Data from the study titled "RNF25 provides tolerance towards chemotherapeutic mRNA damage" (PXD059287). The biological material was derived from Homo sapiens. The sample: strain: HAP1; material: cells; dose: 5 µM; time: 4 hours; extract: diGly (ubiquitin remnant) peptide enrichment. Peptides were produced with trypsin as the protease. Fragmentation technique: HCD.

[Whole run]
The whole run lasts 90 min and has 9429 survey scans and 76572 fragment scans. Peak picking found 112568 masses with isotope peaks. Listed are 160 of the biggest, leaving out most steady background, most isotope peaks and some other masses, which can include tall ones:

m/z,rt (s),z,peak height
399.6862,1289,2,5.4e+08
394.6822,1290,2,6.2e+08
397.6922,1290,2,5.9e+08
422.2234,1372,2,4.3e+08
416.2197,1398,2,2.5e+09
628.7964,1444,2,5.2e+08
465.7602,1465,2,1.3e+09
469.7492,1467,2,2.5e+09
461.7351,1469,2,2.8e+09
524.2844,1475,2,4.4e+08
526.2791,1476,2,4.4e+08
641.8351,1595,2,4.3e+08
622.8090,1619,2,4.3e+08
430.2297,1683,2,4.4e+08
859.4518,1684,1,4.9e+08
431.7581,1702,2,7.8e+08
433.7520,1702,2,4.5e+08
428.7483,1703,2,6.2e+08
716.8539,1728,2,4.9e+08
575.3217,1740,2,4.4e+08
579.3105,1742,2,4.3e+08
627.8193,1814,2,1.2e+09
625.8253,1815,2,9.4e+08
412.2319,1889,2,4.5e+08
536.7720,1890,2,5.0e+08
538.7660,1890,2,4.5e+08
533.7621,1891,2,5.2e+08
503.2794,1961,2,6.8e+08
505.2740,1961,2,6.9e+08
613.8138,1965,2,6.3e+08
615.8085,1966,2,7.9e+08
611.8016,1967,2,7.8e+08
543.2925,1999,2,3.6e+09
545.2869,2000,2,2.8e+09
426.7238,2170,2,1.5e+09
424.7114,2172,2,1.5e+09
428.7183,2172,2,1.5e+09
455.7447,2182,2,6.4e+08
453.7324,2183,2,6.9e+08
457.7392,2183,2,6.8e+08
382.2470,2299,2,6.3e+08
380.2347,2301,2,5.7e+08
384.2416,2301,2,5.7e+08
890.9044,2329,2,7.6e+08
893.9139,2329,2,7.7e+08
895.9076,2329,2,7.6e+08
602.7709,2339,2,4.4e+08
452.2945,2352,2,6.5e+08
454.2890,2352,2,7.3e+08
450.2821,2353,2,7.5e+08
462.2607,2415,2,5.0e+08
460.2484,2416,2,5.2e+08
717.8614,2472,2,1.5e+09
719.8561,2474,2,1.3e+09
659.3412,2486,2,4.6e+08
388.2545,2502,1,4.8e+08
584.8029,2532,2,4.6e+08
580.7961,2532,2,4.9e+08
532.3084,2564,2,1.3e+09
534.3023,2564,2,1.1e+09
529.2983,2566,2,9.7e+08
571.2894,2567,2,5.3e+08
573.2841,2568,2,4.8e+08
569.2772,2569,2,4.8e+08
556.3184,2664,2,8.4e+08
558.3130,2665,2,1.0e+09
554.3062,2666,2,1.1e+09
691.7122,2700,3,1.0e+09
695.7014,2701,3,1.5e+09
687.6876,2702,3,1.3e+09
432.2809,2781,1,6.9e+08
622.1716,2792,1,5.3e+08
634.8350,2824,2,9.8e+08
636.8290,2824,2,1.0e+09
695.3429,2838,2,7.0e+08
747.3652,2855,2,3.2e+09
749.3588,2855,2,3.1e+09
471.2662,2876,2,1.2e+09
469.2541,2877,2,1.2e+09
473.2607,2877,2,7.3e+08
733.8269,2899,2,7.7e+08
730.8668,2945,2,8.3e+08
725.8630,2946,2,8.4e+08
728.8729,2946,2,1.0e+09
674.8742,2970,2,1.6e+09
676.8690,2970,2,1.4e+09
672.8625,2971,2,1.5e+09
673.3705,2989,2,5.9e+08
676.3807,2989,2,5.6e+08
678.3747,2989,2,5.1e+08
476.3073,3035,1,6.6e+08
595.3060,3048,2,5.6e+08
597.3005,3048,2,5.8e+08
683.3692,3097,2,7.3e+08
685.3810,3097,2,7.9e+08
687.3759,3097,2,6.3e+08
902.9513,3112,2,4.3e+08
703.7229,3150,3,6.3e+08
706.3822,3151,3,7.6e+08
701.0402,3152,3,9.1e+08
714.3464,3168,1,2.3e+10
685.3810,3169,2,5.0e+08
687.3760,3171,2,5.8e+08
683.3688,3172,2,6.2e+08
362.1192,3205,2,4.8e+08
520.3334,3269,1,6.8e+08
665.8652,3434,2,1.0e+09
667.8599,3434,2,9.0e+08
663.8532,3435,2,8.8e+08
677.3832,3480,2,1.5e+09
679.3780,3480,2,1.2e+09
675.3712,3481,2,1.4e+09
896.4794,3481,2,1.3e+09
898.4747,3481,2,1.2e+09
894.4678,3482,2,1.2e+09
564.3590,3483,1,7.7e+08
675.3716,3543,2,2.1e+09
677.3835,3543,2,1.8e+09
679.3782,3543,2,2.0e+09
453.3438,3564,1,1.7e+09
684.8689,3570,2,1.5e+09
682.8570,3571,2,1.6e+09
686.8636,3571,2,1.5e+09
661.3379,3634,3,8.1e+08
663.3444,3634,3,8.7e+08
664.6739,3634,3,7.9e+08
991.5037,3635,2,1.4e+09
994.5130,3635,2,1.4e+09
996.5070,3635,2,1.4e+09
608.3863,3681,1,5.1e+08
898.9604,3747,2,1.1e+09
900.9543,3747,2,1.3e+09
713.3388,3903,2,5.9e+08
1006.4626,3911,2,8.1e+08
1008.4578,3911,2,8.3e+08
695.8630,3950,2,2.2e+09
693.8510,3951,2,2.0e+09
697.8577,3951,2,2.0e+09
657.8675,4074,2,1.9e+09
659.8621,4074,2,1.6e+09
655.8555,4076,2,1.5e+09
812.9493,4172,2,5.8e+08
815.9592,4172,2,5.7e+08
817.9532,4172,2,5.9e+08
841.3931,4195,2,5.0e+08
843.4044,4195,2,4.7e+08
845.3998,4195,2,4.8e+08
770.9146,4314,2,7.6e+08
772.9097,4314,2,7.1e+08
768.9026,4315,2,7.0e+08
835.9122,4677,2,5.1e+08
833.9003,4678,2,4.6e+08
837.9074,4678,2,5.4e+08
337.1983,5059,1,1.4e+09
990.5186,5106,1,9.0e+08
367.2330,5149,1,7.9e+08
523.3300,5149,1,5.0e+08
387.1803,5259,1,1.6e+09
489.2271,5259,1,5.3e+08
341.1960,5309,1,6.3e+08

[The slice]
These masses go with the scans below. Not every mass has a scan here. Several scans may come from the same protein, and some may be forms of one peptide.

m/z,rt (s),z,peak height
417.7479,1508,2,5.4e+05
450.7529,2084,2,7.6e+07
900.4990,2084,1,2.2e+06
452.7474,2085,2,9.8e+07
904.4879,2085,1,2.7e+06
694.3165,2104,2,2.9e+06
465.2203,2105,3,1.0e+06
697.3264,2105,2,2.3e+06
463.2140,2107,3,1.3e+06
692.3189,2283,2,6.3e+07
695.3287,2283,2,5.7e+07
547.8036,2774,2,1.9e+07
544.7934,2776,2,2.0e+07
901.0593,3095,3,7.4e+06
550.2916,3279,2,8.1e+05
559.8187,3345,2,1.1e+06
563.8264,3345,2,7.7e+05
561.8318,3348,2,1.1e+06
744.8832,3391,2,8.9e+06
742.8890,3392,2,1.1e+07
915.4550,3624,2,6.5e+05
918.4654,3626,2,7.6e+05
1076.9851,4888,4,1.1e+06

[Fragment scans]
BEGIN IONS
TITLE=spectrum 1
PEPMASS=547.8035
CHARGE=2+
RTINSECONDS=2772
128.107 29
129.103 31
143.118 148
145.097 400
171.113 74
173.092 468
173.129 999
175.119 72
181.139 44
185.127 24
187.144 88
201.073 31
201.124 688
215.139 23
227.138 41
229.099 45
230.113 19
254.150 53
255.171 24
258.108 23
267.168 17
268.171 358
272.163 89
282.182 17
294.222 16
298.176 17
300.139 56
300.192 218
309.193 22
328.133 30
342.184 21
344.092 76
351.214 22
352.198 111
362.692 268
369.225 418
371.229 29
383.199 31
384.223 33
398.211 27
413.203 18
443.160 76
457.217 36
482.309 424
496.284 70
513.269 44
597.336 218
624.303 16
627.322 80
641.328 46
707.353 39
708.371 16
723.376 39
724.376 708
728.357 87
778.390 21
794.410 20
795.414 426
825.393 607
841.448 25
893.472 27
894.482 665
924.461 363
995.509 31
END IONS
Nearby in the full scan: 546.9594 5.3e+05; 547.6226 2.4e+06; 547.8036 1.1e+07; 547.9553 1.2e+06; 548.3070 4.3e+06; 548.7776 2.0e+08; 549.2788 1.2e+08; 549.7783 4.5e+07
Fragment matches:
internal-VA-CO: 143.118
internal-VA: 171.113
a2: 173.129
y1: 181.139
b2: 201.124
internal-PM: 229.099
y2: 268.171
b3-H2O: 282.182
internal-APM: 300.139
b3: 300.192
internal-PML: 342.184
y6++: 362.692
b4: 371.229
y3: 383.199
y7++: 398.211
y4: 496.284
y5: 627.322
y6-NH3: 707.353
y6: 724.376
y7-NH3: 778.390
y7: 795.414
y8: 894.482
Possible identities:
  TVVAPMLDSR[+6.0201] - almost certain, 99%

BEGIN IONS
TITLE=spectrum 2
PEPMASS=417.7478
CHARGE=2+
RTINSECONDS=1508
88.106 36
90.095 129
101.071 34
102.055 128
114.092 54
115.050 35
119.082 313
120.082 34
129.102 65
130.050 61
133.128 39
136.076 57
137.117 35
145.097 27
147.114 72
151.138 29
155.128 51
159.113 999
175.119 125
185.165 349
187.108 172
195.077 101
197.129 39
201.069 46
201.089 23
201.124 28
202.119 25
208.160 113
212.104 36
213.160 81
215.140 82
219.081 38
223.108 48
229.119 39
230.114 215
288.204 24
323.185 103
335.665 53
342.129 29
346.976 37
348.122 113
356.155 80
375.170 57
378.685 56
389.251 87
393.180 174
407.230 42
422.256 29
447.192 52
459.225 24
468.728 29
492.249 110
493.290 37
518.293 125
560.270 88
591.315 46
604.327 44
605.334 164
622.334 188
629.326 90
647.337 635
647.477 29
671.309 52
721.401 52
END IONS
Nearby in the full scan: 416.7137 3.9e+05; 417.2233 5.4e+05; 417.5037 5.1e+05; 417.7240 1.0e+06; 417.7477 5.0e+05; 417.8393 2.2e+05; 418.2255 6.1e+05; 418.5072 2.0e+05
Fragment matches:
imm(E): 102.055
y1-H2O: 133.128
y1: 151.138
a2: 185.165
y2: 208.160
b2: 213.160
y3: 323.185
y4: 422.256
y5: 493.290
y6-H2O: 604.327
y6: 622.334
y7: 721.401
Possible identities:
  LVEAVDGK[+4.0251] - about even, 50%
  IVEAVDGK[+4.0251] - about even, 50%
The I/L forms fit the peaks equally well.

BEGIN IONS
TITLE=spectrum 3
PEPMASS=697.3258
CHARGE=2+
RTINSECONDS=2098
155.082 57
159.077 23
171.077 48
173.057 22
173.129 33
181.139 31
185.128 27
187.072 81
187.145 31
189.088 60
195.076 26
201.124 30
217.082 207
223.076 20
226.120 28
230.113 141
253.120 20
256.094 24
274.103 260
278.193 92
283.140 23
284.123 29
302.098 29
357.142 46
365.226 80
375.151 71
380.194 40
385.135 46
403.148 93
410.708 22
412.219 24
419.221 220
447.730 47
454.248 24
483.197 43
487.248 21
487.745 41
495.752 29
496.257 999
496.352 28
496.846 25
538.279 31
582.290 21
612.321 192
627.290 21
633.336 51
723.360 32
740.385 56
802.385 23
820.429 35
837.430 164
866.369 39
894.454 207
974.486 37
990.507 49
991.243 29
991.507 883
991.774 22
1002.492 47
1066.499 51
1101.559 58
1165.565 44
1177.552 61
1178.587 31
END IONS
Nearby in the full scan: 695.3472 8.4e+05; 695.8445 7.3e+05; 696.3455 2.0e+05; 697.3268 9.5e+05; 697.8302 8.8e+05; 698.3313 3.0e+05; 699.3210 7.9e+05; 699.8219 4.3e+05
Fragment matches:
internal-PG: 155.082
internal-GE-CO: 159.077
internal-DG: 173.057
y1: 185.128
internal-GE: 187.072
a2: 189.088
b2: 217.082
internal-PQ: 226.120
b3-H2O: 256.094
b3: 274.103
internal-GPQ: 283.140
internal-PGPQ: 380.194
b4-H2O: 385.135
b4: 403.148
y7-NH3++: 410.708
y7++: 419.221
y8++: 447.730
y9-H2O++: 487.248
y9-NH3++: 487.745
y9++: 496.257
y4-NH3: 538.279
y5: 612.321
y6-NH3: 723.360
y6: 740.385
y7: 837.430
y8: 894.454
y9-NH3: 974.486
y9: 991.507
y11: 1177.552
Possible identities:
  TDGEPGPQGWSPR[+10.0083] - almost certain, 99%

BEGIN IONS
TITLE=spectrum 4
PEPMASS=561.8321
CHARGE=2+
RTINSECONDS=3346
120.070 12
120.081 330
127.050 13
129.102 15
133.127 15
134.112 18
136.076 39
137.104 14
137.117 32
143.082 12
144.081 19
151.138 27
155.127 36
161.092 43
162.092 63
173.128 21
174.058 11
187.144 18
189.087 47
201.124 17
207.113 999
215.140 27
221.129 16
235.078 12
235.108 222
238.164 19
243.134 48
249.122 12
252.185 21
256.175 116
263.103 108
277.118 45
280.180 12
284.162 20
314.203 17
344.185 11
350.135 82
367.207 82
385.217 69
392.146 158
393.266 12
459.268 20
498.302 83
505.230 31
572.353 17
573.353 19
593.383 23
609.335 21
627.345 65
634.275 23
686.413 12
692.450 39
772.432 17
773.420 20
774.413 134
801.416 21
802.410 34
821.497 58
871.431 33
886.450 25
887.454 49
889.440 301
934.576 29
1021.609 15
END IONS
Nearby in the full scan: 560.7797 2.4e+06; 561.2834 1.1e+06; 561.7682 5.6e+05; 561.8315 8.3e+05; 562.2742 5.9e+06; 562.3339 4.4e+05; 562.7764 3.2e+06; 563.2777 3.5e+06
Fragment matches:
y1-H2O: 133.127
y1-NH3: 134.112
y1: 151.138
a2: 161.092
b2: 189.087
y2: 280.180
b3-H2O: 284.162
y3: 393.266
y5: 593.383
y6: 692.450
y7: 821.497
y8: 934.576
y9: 1021.609
Possible identities:
  TSLEVSLLEK[+4.0251] - highly likely, 90%

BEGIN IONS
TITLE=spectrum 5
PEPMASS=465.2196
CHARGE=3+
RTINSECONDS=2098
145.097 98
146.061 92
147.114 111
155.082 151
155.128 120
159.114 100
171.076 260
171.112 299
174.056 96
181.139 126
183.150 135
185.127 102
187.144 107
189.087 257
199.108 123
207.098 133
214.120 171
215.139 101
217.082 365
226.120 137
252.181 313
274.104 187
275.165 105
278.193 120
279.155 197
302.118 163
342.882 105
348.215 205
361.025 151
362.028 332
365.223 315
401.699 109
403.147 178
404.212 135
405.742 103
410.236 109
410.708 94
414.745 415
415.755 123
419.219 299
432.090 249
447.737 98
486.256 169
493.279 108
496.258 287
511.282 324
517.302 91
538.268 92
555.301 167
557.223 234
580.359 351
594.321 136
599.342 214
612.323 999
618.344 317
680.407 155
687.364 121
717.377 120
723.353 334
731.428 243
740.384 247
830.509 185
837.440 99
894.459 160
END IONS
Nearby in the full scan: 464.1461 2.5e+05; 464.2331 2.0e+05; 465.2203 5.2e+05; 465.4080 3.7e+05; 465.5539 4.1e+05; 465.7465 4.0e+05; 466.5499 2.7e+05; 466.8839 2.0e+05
The same neutral mass as scan 3, in a different charge state and at about the same time. The peaks in common include that scan's y1, y5, y6, y7, y7++, y8, y8++ and y9++.
Fragment matches:
y1: 185.127
a2: 189.087
b2: 217.082
b3: 274.104
b4: 403.147
y7-NH3++: 410.708
y7++: 419.219
y8++: 447.737
y9++: 496.258
y4-NH3: 538.268
y4: 555.301
b6: 557.223
y5: 612.323
y6-NH3: 723.353
y6: 740.384
y7: 837.440
y8: 894.459
Possible identities:
  TDGEPGPQGWSPR[+10.0083] - almost certain, 99%

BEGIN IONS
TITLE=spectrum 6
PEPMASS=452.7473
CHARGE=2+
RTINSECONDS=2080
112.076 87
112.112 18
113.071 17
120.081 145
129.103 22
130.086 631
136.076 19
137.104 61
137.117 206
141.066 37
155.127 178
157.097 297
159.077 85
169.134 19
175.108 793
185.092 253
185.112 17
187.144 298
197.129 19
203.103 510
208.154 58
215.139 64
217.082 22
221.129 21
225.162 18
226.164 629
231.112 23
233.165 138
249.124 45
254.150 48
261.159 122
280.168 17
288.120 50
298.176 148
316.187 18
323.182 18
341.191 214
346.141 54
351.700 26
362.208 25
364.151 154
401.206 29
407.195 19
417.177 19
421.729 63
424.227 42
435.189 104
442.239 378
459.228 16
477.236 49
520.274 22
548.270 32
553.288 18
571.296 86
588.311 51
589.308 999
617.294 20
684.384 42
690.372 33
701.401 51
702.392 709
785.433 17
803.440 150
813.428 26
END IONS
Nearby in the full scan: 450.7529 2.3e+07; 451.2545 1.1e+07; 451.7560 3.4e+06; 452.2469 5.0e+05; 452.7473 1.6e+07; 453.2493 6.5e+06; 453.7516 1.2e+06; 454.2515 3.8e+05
Fragment matches:
imm(F): 120.081
y1-H2O: 137.117
y1: 155.127
a2: 175.108
b2-H2O: 185.092
internal-TI-CO: 187.144
internal-TI-H2O: 197.129
b2: 203.103
y2-H2O: 208.154
internal-TI: 215.139
internal-TD: 217.082
internal-FT-CO: 221.129
y2: 226.164
internal-FT-H2O: 231.112
internal-IF-CO: 233.165
internal-FT: 249.124
internal-IF: 261.159
internal-TDA: 288.120
b3-H2O: 298.176
b3: 316.187
y3-H2O: 323.182
y3: 341.191
internal-FTD-H2O: 346.141
y6++: 351.700
internal-TIF: 362.208
internal-FTD: 364.151
y4-H2O: 424.227
internal-FTDA: 435.189
y4: 442.239
internal-IFTD: 477.236
y5-H2O: 571.296
y5: 589.308
y6-H2O: 684.384
y6: 702.392
y7-H2O: 785.433
y7: 803.440
Possible identities:
  TTIFTDAK[+8.0142] - almost certain, 99%

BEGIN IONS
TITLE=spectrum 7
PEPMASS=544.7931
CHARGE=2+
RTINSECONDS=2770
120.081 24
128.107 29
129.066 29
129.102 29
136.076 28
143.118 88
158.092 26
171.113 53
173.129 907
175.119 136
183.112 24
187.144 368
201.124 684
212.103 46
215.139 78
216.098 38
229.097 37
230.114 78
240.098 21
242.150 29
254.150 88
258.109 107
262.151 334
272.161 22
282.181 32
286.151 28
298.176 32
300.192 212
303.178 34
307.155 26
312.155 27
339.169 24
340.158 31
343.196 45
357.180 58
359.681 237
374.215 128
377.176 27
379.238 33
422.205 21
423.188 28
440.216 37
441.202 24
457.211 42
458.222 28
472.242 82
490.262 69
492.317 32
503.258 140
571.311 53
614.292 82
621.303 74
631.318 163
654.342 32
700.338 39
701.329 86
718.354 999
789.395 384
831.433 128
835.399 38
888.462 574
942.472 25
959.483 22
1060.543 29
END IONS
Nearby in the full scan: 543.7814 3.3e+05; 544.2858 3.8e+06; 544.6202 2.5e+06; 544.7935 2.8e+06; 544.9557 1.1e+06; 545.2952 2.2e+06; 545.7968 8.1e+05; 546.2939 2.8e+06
Compared with scan 1, the neutral mass is about 6.02 Da lighter. Shared peaks include scan 1's b2 and b3. Shifted by that mass: scan 1's y1 to 175.119, y2 to 262.151, y3 to 377.176, y4 to 490.262, y5 to 621.303.
Fragment matches:
internal-VA-CO: 143.118
y1-NH3: 158.092
internal-VA: 171.113
a2: 173.129
y1: 175.119
b2-H2O: 183.112
b2: 201.124
y2: 262.151
b3-H2O: 282.181
b3: 300.192
y6++: 359.681
y3: 377.176
internal-PMLD: 457.211
y4: 490.262
y5: 621.303
y6-NH3: 701.329
y6: 718.354
y7: 789.395
y8: 888.462
Possible identities:
  TVVAPMLDSR - almost certain, 99%
Apparently also in the isolation window: TLQEVTQLSQEAQR/3 at m/z 544.29, with b2 215.139, y2 303.178, b3 343.196, y3 374.215, b4 472.242, y4 503.258, b5 571.311, y5 631.318, y7 831.433, y9 1060.543

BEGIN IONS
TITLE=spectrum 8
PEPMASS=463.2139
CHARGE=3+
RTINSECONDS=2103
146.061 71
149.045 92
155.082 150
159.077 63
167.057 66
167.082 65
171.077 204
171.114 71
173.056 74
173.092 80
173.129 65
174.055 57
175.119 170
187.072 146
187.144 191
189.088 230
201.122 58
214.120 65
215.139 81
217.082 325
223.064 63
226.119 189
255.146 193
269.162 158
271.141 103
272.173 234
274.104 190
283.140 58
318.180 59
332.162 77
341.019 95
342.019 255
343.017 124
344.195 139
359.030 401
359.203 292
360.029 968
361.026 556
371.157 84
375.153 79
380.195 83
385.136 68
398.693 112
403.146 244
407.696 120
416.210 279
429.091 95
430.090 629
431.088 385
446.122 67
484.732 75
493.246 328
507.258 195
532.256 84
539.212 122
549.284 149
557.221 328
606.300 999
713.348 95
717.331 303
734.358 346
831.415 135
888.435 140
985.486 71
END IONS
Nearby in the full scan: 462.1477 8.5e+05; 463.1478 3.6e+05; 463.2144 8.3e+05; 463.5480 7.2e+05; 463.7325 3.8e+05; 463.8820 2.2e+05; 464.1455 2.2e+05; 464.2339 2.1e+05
Against scan 5, the neutral mass is about 6.02 Da lighter. Recurring here: scan 5's b2, b3, b4 and b6. Moved by the same mass, divided by the ion's charge: that scan's y4 to 549.284, y5 to 606.300, y6 to 734.358, y7 to 831.415, y7++ to 416.210.
Fragment matches:
internal-PG: 155.082
internal-GE-CO: 159.077
internal-DG: 173.056
y1: 175.119
internal-GE: 187.072
a2: 189.088
b2: 217.082
internal-PQ: 226.119
y2-NH3: 255.146
y2: 272.173
b3: 274.104
internal-GPQ: 283.140
y3: 359.203
a4: 375.153
internal-PGPQ: 380.195
b4-H2O: 385.136
b4: 403.146
y7-NH3++: 407.696
y7++: 416.210
y9-NH3++: 484.732
y9++: 493.246
y4-NH3: 532.256
b6-H2O: 539.212
y4: 549.284
b6: 557.221
y5: 606.300
y6-NH3: 717.331
y6: 734.358
y7: 831.415
y8: 888.435
y9: 985.486
Possible identities:
  TDGEPGPQGW[+3.9949]SPR - highly likely, 90%

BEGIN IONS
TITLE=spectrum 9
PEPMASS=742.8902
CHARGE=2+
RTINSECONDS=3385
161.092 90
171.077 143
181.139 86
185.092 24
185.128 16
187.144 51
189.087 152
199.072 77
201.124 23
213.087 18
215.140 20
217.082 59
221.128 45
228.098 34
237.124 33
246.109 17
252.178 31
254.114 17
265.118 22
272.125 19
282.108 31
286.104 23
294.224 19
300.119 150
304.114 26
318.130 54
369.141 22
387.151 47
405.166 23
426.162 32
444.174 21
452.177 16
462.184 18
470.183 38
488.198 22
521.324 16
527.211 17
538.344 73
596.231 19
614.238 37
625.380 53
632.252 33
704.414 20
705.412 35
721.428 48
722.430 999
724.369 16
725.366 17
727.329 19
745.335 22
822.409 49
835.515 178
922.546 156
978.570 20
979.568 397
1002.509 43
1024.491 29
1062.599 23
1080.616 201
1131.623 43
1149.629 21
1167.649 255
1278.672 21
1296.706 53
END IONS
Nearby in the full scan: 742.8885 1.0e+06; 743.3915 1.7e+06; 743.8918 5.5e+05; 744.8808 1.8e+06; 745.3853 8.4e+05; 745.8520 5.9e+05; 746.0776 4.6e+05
Fragment matches:
a2: 161.092
b2-H2O: 171.077
y1: 181.139
internal-PS: 185.092
b2: 189.087
internal-SE-H2O: 199.072
internal-SL: 201.124
internal-SE: 217.082
internal-STG-H2O: 228.098
internal-STG: 246.109
internal-SES-H2O: 286.104
y2: 294.224
b3-H2O: 300.119
internal-SES: 304.114
b3: 318.130
b4-H2O: 387.151
b4: 405.166
b5-H2O: 488.198
y4-NH3: 521.324
y4: 538.344
y5: 625.380
b7-H2O: 632.252
y6-H2O: 704.414
y6: 722.430
b8-H2O: 745.335
y7: 835.515
y8: 922.546
y9: 979.568
y10-H2O: 1062.599
y10: 1080.616
y11-H2O: 1149.629
y11: 1167.649
y12-H2O: 1278.672
Possible identities:
  TSESTGSLPSPFLR[+6.0201] - almost certain, 99%

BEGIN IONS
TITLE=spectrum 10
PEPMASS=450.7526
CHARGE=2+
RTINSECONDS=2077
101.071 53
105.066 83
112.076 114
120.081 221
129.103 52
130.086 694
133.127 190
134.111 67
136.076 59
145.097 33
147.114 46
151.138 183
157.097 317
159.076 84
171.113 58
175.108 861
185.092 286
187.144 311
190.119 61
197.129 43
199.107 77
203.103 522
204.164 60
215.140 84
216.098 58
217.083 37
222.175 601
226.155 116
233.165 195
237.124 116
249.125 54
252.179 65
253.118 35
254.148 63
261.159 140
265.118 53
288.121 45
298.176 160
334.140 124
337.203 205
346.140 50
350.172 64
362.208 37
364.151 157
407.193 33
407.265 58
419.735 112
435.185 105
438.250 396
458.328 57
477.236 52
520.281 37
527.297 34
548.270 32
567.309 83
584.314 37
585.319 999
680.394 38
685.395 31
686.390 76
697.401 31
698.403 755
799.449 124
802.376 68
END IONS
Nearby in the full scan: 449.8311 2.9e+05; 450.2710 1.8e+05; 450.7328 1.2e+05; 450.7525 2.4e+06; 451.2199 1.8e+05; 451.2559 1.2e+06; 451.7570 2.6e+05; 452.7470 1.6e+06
Against scan 6, this peptide measures about 3.99 Da lighter. Recurring here: scan 6's b2. Shifted by that mass: scan 6's y1 to 151.138, y2 to 222.175, y3 to 337.203, y4 to 438.250, y5 to 585.319.
Fragment matches:
imm(F): 120.081
y1-H2O: 133.127
y1-NH3: 134.111
y1: 151.138
a2: 175.108
b2-H2O: 185.092
internal-TI-CO: 187.144
internal-TI-H2O: 197.129
b2: 203.103
y2-H2O: 204.164
internal-TI: 215.140
internal-TD: 217.083
y2: 222.175
internal-IF-CO: 233.165
internal-FT: 249.125
internal-IF: 261.159
internal-TDA: 288.121
b3-H2O: 298.176
y3: 337.203
internal-FTD-H2O: 346.140
internal-TIF: 362.208
internal-FTD: 364.151
internal-FTDA: 435.185
y4: 438.250
internal-IFTD: 477.236
y5-H2O: 567.309
y5: 585.319
y6-H2O: 680.394
y6: 698.403
y7: 799.449
Possible identities:
  TTIFTDAK[+4.0251] - almost certain, 99%

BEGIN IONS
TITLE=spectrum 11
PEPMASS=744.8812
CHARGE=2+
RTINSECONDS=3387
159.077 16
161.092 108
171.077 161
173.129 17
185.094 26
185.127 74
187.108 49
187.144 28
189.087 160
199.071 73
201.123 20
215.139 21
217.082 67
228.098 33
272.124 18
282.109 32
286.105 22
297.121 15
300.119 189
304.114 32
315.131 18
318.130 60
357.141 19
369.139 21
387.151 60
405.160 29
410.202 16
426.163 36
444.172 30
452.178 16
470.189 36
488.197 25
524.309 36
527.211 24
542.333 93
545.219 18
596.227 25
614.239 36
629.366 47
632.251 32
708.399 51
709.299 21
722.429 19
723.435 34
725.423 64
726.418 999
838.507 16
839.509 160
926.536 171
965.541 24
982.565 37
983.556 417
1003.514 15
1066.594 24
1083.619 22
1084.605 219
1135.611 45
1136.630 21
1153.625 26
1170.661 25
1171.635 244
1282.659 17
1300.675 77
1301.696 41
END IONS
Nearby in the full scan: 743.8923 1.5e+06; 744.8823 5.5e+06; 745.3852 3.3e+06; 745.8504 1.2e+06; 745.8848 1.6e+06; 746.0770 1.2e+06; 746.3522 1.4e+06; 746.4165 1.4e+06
Compared with scan 9, the neutral mass is about 3.98 Da heavier. The peaks in common include scan 9's b2, b3 and b4. Moved by the same mass: that scan's y1 to 185.127, y4 to 542.333, y5 to 629.366, y6 to 726.418, y7 to 839.509.
Fragment matches:
internal-TG: 159.077
a2: 161.092
b2-H2O: 171.077
internal-SL-CO: 173.129
internal-PS: 185.094
y1: 185.127
b2: 189.087
internal-SE-H2O: 199.071
internal-SL: 201.123
internal-SE: 217.082
internal-SES-H2O: 286.105
b3-H2O: 300.119
internal-SES: 304.114
b3: 318.130
b4-H2O: 387.151
b4: 405.160
b5-H2O: 488.197
y4: 542.333
b6-H2O: 545.219
y5: 629.366
b7-H2O: 632.251
y6: 726.418
y7: 839.509
y8: 926.536
y9-H2O: 965.541
y9: 983.556
y10-H2O: 1066.594
y10: 1084.605
y11-H2O: 1153.625
y11: 1171.635
y12-H2O: 1282.659
y12: 1300.675
Possible identities:
  TSESTGSLPSPFLR[+10.0083] - almost certain, 99%

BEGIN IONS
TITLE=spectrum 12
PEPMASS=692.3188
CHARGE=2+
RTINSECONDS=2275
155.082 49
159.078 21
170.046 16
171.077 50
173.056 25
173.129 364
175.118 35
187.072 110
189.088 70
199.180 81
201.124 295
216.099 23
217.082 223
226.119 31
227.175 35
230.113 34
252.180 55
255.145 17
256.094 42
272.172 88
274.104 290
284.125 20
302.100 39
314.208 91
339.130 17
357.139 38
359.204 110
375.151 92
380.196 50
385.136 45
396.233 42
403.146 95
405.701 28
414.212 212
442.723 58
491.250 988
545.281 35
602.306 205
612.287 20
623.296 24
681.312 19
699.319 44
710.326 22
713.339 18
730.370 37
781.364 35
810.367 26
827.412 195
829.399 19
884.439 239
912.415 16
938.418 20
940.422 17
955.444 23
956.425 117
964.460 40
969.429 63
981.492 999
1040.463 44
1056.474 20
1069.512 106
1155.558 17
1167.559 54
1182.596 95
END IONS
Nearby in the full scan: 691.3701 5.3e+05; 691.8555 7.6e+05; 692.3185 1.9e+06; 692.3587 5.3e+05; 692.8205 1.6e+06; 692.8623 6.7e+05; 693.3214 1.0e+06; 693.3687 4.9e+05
Against scan 8, the neutral mass is about 4.00 Da lighter. Recurring here: scan 8's b2, b3, b4, y1, y2 and y3. Moved by the same mass, divided by the ion's charge: scan 8's y4 to 545.281, y5 to 602.306, y6 to 730.370, y7 to 827.412, y7++ to 414.212.
Fragment matches:
internal-PG: 155.082
internal-GE-CO: 159.078
internal-DG: 173.056
y1: 175.118
internal-GE: 187.072
a2: 189.088
b2: 217.082
internal-PQ: 226.119
y2-NH3: 255.145
b3-H2O: 256.094
y2: 272.172
b3: 274.104
internal-GEP: 284.125
internal-DGE: 302.100
y3: 359.204
a4: 375.151
internal-PGPQ: 380.196
b4-H2O: 385.136
b4: 403.146
y7-NH3++: 405.701
y7++: 414.212
y8++: 442.723
y9++: 491.250
y4: 545.281
y5: 602.306
internal-PGPQGW: 623.296
y6-NH3: 713.339
y6: 730.370
y7: 827.412
y8: 884.439
y9-NH3: 964.460
y9: 981.492
y11: 1167.559
Possible identities:
  TDGEPGPQGWSPR - almost certain, 99%

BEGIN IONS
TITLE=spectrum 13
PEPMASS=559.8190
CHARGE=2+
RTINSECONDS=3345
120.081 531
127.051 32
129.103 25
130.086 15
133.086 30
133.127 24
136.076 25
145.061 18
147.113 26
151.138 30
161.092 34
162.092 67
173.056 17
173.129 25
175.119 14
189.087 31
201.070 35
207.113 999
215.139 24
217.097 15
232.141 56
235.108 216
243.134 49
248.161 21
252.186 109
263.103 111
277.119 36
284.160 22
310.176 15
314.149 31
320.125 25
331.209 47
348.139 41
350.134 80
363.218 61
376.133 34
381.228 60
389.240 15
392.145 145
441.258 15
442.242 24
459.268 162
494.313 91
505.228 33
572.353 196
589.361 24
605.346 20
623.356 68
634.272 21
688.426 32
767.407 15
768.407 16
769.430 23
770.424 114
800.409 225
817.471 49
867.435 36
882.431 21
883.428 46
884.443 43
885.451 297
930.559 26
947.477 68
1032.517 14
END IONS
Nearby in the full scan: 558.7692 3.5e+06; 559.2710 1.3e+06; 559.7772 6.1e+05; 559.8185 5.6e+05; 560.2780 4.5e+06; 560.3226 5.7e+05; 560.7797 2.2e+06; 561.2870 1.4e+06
Relative to scan 4, this peptide measures about 4.03 Da lighter. Recurring here: scan 4's b2. Moved by the same mass: scan 4's y1 to 147.113, y3 to 389.240, y5 to 589.361, y6 to 688.426, y7 to 817.471.
Fragment matches:
y1-H2O: 129.103
y1-NH3: 130.086
y1: 147.113
a2: 161.092
b2: 189.087
b3-H2O: 284.160
y3: 389.240
y5: 589.361
y6: 688.426
y7: 817.471
y8: 930.559
Possible identities:
  TSLEVSLLEK - highly likely, 90%

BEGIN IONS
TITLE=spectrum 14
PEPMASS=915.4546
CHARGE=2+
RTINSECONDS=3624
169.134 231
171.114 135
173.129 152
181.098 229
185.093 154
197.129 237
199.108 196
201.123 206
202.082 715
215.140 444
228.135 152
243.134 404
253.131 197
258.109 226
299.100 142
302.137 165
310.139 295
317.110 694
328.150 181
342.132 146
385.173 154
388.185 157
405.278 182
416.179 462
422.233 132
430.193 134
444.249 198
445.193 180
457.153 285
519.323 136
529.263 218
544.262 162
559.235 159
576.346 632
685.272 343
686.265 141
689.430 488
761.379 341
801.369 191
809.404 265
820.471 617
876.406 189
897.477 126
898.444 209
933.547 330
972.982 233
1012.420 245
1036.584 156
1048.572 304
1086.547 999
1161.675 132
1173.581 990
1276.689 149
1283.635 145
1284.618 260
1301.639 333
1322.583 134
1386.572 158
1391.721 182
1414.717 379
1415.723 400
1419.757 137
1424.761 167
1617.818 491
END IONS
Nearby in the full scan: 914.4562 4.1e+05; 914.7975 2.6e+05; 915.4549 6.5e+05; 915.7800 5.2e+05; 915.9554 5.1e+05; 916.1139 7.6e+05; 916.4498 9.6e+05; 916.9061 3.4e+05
Fragment matches:
b2: 202.082
y2-H2O: 243.134
b3-H2O: 299.100
internal-SDV: 302.137
b3: 317.110
a4: 388.185
b4: 416.179
y8-NH3++: 430.193
b5: 529.263
y7: 761.379
y8: 876.406
y10: 1086.547
y11: 1173.581
y12-H2O: 1283.635
y12-NH3: 1284.618
y12: 1301.639
y13: 1414.717
y13 13C: 1415.723
Possible identities:
  NSDVLQSPLDSAARDEL - almost certain, 99%

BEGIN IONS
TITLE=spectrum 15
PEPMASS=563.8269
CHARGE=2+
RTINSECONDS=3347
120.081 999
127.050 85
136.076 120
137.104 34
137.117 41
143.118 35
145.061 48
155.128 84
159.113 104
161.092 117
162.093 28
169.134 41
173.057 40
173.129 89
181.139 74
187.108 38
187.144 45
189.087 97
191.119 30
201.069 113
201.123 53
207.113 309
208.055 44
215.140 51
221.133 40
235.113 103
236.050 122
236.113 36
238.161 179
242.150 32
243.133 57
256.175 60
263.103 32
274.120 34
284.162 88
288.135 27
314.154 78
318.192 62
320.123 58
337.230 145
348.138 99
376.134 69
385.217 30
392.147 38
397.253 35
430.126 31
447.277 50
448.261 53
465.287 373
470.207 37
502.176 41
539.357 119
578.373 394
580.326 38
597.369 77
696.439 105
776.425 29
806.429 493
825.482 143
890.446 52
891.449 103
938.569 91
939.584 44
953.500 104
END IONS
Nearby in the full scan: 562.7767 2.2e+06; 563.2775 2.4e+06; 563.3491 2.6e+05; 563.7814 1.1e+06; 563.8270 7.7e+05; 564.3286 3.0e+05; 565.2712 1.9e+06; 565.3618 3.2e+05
Relative to scan 13, the neutral mass is about 8.02 Da heavier. Shared peaks include scan 13's b2. Shifted by that mass: scan 13's y1 to 155.128, y3 to 397.253, y5 to 597.369, y6 to 696.439, y7 to 825.482.
Fragment matches:
y1-H2O: 137.117
y1: 155.128
a2: 161.092
b2: 189.087
b3-H2O: 284.162
y3: 397.253
y5: 597.369
y6: 696.439
y7: 825.482
y8: 938.569
Possible identities:
  TSLEVSLLEK[+8.0142] - highly likely, 90%

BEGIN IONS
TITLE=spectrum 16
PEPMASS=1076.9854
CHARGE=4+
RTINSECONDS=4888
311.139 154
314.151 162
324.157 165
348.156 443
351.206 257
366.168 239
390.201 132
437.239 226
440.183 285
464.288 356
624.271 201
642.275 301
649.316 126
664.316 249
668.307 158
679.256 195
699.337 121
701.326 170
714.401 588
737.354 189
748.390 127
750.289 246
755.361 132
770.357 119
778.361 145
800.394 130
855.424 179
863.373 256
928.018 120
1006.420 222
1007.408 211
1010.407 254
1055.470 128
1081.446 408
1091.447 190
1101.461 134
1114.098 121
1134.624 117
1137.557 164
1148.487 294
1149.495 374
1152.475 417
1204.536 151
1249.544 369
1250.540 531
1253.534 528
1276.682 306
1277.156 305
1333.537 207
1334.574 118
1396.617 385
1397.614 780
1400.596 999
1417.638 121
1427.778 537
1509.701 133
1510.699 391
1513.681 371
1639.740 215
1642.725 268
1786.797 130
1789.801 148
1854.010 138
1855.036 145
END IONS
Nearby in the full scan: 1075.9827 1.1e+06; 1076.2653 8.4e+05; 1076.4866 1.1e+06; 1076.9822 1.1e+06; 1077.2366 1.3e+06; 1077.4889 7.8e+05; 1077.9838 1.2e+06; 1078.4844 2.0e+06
Fragment matches:
b6: 679.256
b7: 750.289
b8: 863.373
b9: 1091.447
b10: 1204.536
b11: 1333.537
y14-NH3: 1400.596
y14: 1417.638
y15-NH3: 1642.725
y16-NH3: 1789.801
Possible identities:
  ADDTFEALC[+125.0477]IEPFSSPPELPDVM[+15.9949]K[+114.0429]PQDSGSSANEQAVQ - about even, 60%

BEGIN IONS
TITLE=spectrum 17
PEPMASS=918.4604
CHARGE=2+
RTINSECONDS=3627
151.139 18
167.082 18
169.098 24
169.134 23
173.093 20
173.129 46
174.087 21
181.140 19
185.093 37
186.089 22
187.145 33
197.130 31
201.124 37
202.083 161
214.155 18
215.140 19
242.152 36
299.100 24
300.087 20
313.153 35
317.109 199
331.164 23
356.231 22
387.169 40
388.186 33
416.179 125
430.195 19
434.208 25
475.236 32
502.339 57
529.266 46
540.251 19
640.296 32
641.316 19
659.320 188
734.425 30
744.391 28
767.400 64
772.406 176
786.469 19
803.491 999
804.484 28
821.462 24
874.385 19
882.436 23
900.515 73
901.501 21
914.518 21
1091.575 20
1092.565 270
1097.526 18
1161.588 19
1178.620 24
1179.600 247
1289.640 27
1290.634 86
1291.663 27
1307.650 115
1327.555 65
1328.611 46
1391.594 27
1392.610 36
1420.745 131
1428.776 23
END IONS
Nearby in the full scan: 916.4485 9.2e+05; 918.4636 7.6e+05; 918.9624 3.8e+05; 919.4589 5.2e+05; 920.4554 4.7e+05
Against scan 14, the neutral mass is about 6.01 Da heavier. Shared peaks include scan 14's b2, b3, b4 and b5. Moved by the same mass: that scan's y7 to 767.400, y8 to 882.436, y10 to 1092.565, y11 to 1179.600, y12 to 1307.650.
Fragment matches:
a2: 174.087
b2: 202.083
b3-H2O: 299.100
b3-NH3: 300.087
internal-QSP: 313.153
b3: 317.109
a4: 388.186
b4: 416.179
b5: 529.266
b6-NH3: 640.296
y7: 767.400
y8: 882.436
y10: 1092.565
y11-H2O: 1161.588
y11: 1179.600
y12-H2O: 1289.640
y12-NH3: 1290.634
y12: 1307.650
y13: 1420.745
Possible identities:
  NSDVLQSPLDSAAR[+6.0201]DEL - almost certain, 99%

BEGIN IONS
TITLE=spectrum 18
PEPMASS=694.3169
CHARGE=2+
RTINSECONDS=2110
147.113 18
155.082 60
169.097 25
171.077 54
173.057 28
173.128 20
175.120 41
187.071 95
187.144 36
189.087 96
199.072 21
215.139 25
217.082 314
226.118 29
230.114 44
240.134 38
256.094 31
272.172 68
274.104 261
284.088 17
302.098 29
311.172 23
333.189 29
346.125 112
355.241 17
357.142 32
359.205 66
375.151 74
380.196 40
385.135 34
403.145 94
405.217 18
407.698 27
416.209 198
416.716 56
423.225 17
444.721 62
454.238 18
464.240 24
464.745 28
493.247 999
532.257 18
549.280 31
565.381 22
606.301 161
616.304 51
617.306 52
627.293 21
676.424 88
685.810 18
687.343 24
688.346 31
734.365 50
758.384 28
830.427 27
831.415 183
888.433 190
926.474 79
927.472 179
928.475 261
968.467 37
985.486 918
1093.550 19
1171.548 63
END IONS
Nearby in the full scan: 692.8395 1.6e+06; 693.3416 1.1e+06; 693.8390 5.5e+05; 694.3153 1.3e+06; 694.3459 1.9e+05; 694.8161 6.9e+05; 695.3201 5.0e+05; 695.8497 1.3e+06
Same neutral mass as scan 8, in a different charge state and at about the same time. Recurring here: scan 8's y4, y5, y6, y7, y7++, y8, y9 and y9++.
Fragment matches:
internal-PG: 155.082
internal-DG: 173.057
y1: 175.120
internal-GE: 187.071
a2: 189.087
b2-H2O: 199.072
b2: 217.082
internal-PQ: 226.118
b3-H2O: 256.094
y2: 272.172
b3: 274.104
internal-DGE-H2O: 284.088
internal-DGE: 302.098
y3: 359.205
a4: 375.151
internal-PGPQ: 380.196
b4-H2O: 385.135
b4: 403.145
y7-NH3++: 407.698
y7++: 416.209
y8++: 444.721
y9++: 493.247
y4-NH3: 532.257
y4: 549.280
y5: 606.301
internal-PGPQGW[+3.9949]: 627.293
precursor-NH3++: 685.810
y6: 734.365
y7: 831.415
y8: 888.433
y9-NH3: 968.467
y9: 985.486
y11: 1171.548
Possible identities:
  TDGEPGPQGW[+3.9949]SPR - highly likely, 90%

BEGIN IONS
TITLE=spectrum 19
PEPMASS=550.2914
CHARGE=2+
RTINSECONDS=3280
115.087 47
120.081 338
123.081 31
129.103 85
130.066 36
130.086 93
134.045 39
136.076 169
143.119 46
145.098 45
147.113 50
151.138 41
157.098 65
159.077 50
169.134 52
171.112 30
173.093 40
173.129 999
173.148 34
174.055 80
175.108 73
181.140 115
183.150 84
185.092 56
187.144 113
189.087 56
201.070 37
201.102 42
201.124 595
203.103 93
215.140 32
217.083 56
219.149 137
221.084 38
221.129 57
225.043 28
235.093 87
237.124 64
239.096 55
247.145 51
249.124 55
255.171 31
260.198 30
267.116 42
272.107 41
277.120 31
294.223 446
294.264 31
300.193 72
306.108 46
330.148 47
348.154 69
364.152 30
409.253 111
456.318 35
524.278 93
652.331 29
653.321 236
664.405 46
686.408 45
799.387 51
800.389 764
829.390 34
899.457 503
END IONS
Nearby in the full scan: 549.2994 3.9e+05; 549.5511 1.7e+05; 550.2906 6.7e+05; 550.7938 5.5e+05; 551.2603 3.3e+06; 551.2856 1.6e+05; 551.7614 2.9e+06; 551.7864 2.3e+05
Fragment matches:
imm(F): 120.081
a2: 173.129
y1: 181.140
b2: 201.124
internal-VF-CO: 219.149
internal-VF: 247.145
internal-FE-CO: 249.124
internal-FE: 277.120
y2: 294.223
b3: 300.193
y3: 409.253
y4: 524.278
y5: 653.321
y6: 800.389
y7: 899.457
Possible identities:
  SLVFEDDLR[+6.0201] - almost certain, 99%

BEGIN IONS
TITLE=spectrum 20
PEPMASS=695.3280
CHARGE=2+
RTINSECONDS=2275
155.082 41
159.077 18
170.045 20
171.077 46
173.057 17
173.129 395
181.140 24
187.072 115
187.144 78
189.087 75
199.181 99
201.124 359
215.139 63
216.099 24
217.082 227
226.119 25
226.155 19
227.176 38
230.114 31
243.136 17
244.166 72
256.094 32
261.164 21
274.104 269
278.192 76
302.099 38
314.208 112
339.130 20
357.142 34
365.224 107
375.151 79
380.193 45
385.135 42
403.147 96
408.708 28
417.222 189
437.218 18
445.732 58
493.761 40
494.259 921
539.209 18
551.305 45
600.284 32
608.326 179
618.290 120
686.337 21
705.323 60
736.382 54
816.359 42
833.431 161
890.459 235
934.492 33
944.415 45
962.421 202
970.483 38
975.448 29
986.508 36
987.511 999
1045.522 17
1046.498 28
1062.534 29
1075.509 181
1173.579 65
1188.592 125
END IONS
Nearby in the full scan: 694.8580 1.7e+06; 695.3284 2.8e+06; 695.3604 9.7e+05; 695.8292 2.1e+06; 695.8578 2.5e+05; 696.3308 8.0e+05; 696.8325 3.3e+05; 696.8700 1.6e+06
Relative to scan 12, this peptide measures about 6.02 Da heavier. Shared peaks include that scan's b2, b3 and b4. Moved by the same mass: that scan's y1 to 181.140, y2 to 278.192, y3 to 365.224, y4 to 551.305, y5 to 608.326.
Fragment matches:
internal-PG: 155.082
internal-GE-CO: 159.077
internal-DG: 173.057
y1: 181.140
internal-GE: 187.072
a2: 189.087
b2: 217.082
internal-PQ: 226.119
b3-H2O: 256.094
y2-NH3: 261.164
b3: 274.104
y2: 278.192
internal-DGE: 302.099
y3: 365.224
a4: 375.151
internal-PGPQ: 380.193
b4-H2O: 385.135
b4: 403.147
y7-NH3++: 408.708
y7++: 417.222
y8-NH3++: 437.218
y8++: 445.732
y9++: 494.259
b6-H2O: 539.209
y4: 551.305
y5: 608.326
y6: 736.382
y7: 833.431
y8: 890.459
y9-NH3: 970.483
y9: 987.511
y11: 1173.579
Possible identities:
  TDGEPGPQGWSPR[+6.0201] - almost certain, 99%

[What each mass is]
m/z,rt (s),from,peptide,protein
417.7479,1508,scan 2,LVEAVDGK[+4.0251] (I or L uncertain),COLGALT1 (or a close relative)
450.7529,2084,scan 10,TTIFTDAK[+4.0251],ELOB
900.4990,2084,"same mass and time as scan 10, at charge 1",TTIFTDAK[+4.0251],ELOB
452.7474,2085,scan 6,TTIFTDAK[+8.0142],ELOB
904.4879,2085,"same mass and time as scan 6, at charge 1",TTIFTDAK[+8.0142],ELOB
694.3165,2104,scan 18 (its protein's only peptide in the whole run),TDGEPGPQGW[+3.9949]SPR,DCTPP1 (rests on one peptide)
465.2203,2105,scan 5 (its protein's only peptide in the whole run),TDGEPGPQGWSPR[+10.0083],DCTPP1 (rests on one peptide)
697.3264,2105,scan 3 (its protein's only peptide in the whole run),TDGEPGPQGWSPR[+10.0083],DCTPP1 (rests on one peptide)
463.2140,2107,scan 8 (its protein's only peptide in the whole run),TDGEPGPQGW[+3.9949]SPR,DCTPP1 (rests on one peptide)
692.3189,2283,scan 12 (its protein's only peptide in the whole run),TDGEPGPQGWSPR,DCTPP1 (rests on one peptide)
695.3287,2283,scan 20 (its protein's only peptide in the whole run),TDGEPGPQGWSPR[+6.0201],DCTPP1 (rests on one peptide)
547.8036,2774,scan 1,TVVAPMLDSR[+6.0201],COLGALT1
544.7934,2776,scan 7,TVVAPMLDSR,COLGALT1
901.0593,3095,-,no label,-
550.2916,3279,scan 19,SLVFEDDLR[+6.0201],COLGALT1
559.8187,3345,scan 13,TSLEVSLLEK,PSMG1
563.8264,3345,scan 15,TSLEVSLLEK[+8.0142],PSMG1
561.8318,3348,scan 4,TSLEVSLLEK[+4.0251],PSMG1
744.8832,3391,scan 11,TSESTGSLPSPFLR[+10.0083],PSMG1
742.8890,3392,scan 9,TSESTGSLPSPFLR[+6.0201],PSMG1
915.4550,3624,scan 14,NSDVLQSPLDSAARDEL,COLGALT1
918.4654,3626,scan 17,NSDVLQSPLDSAAR[+6.0201]DEL,COLGALT1
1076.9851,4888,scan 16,ADDTFEALC[+125.0477]IEPFSSPPELPDVM[+15.9949]K[+114.0429]PQDSGSSANEQAVQ (uncertain),"ELOB, if the peptide is right"

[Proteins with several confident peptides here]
- Scans 1, 2, 7, 14, 17 and 19: 4 peptides of Procollagen galactosyltransferase 1 (COLGALT1, Q8NBJ5). These scans cover residues 186-195, 371-378, 431-439 and 606-622 of its 622 residues. 1 of the peptides could also come from a close relative.
- Scans 4, 9, 11, 13 and 15: 2 peptides of Proteasome assembly chaperone 1 (PSMG1, O95456). These scans cover residues 56-65 and 177-190 of its 288 residues.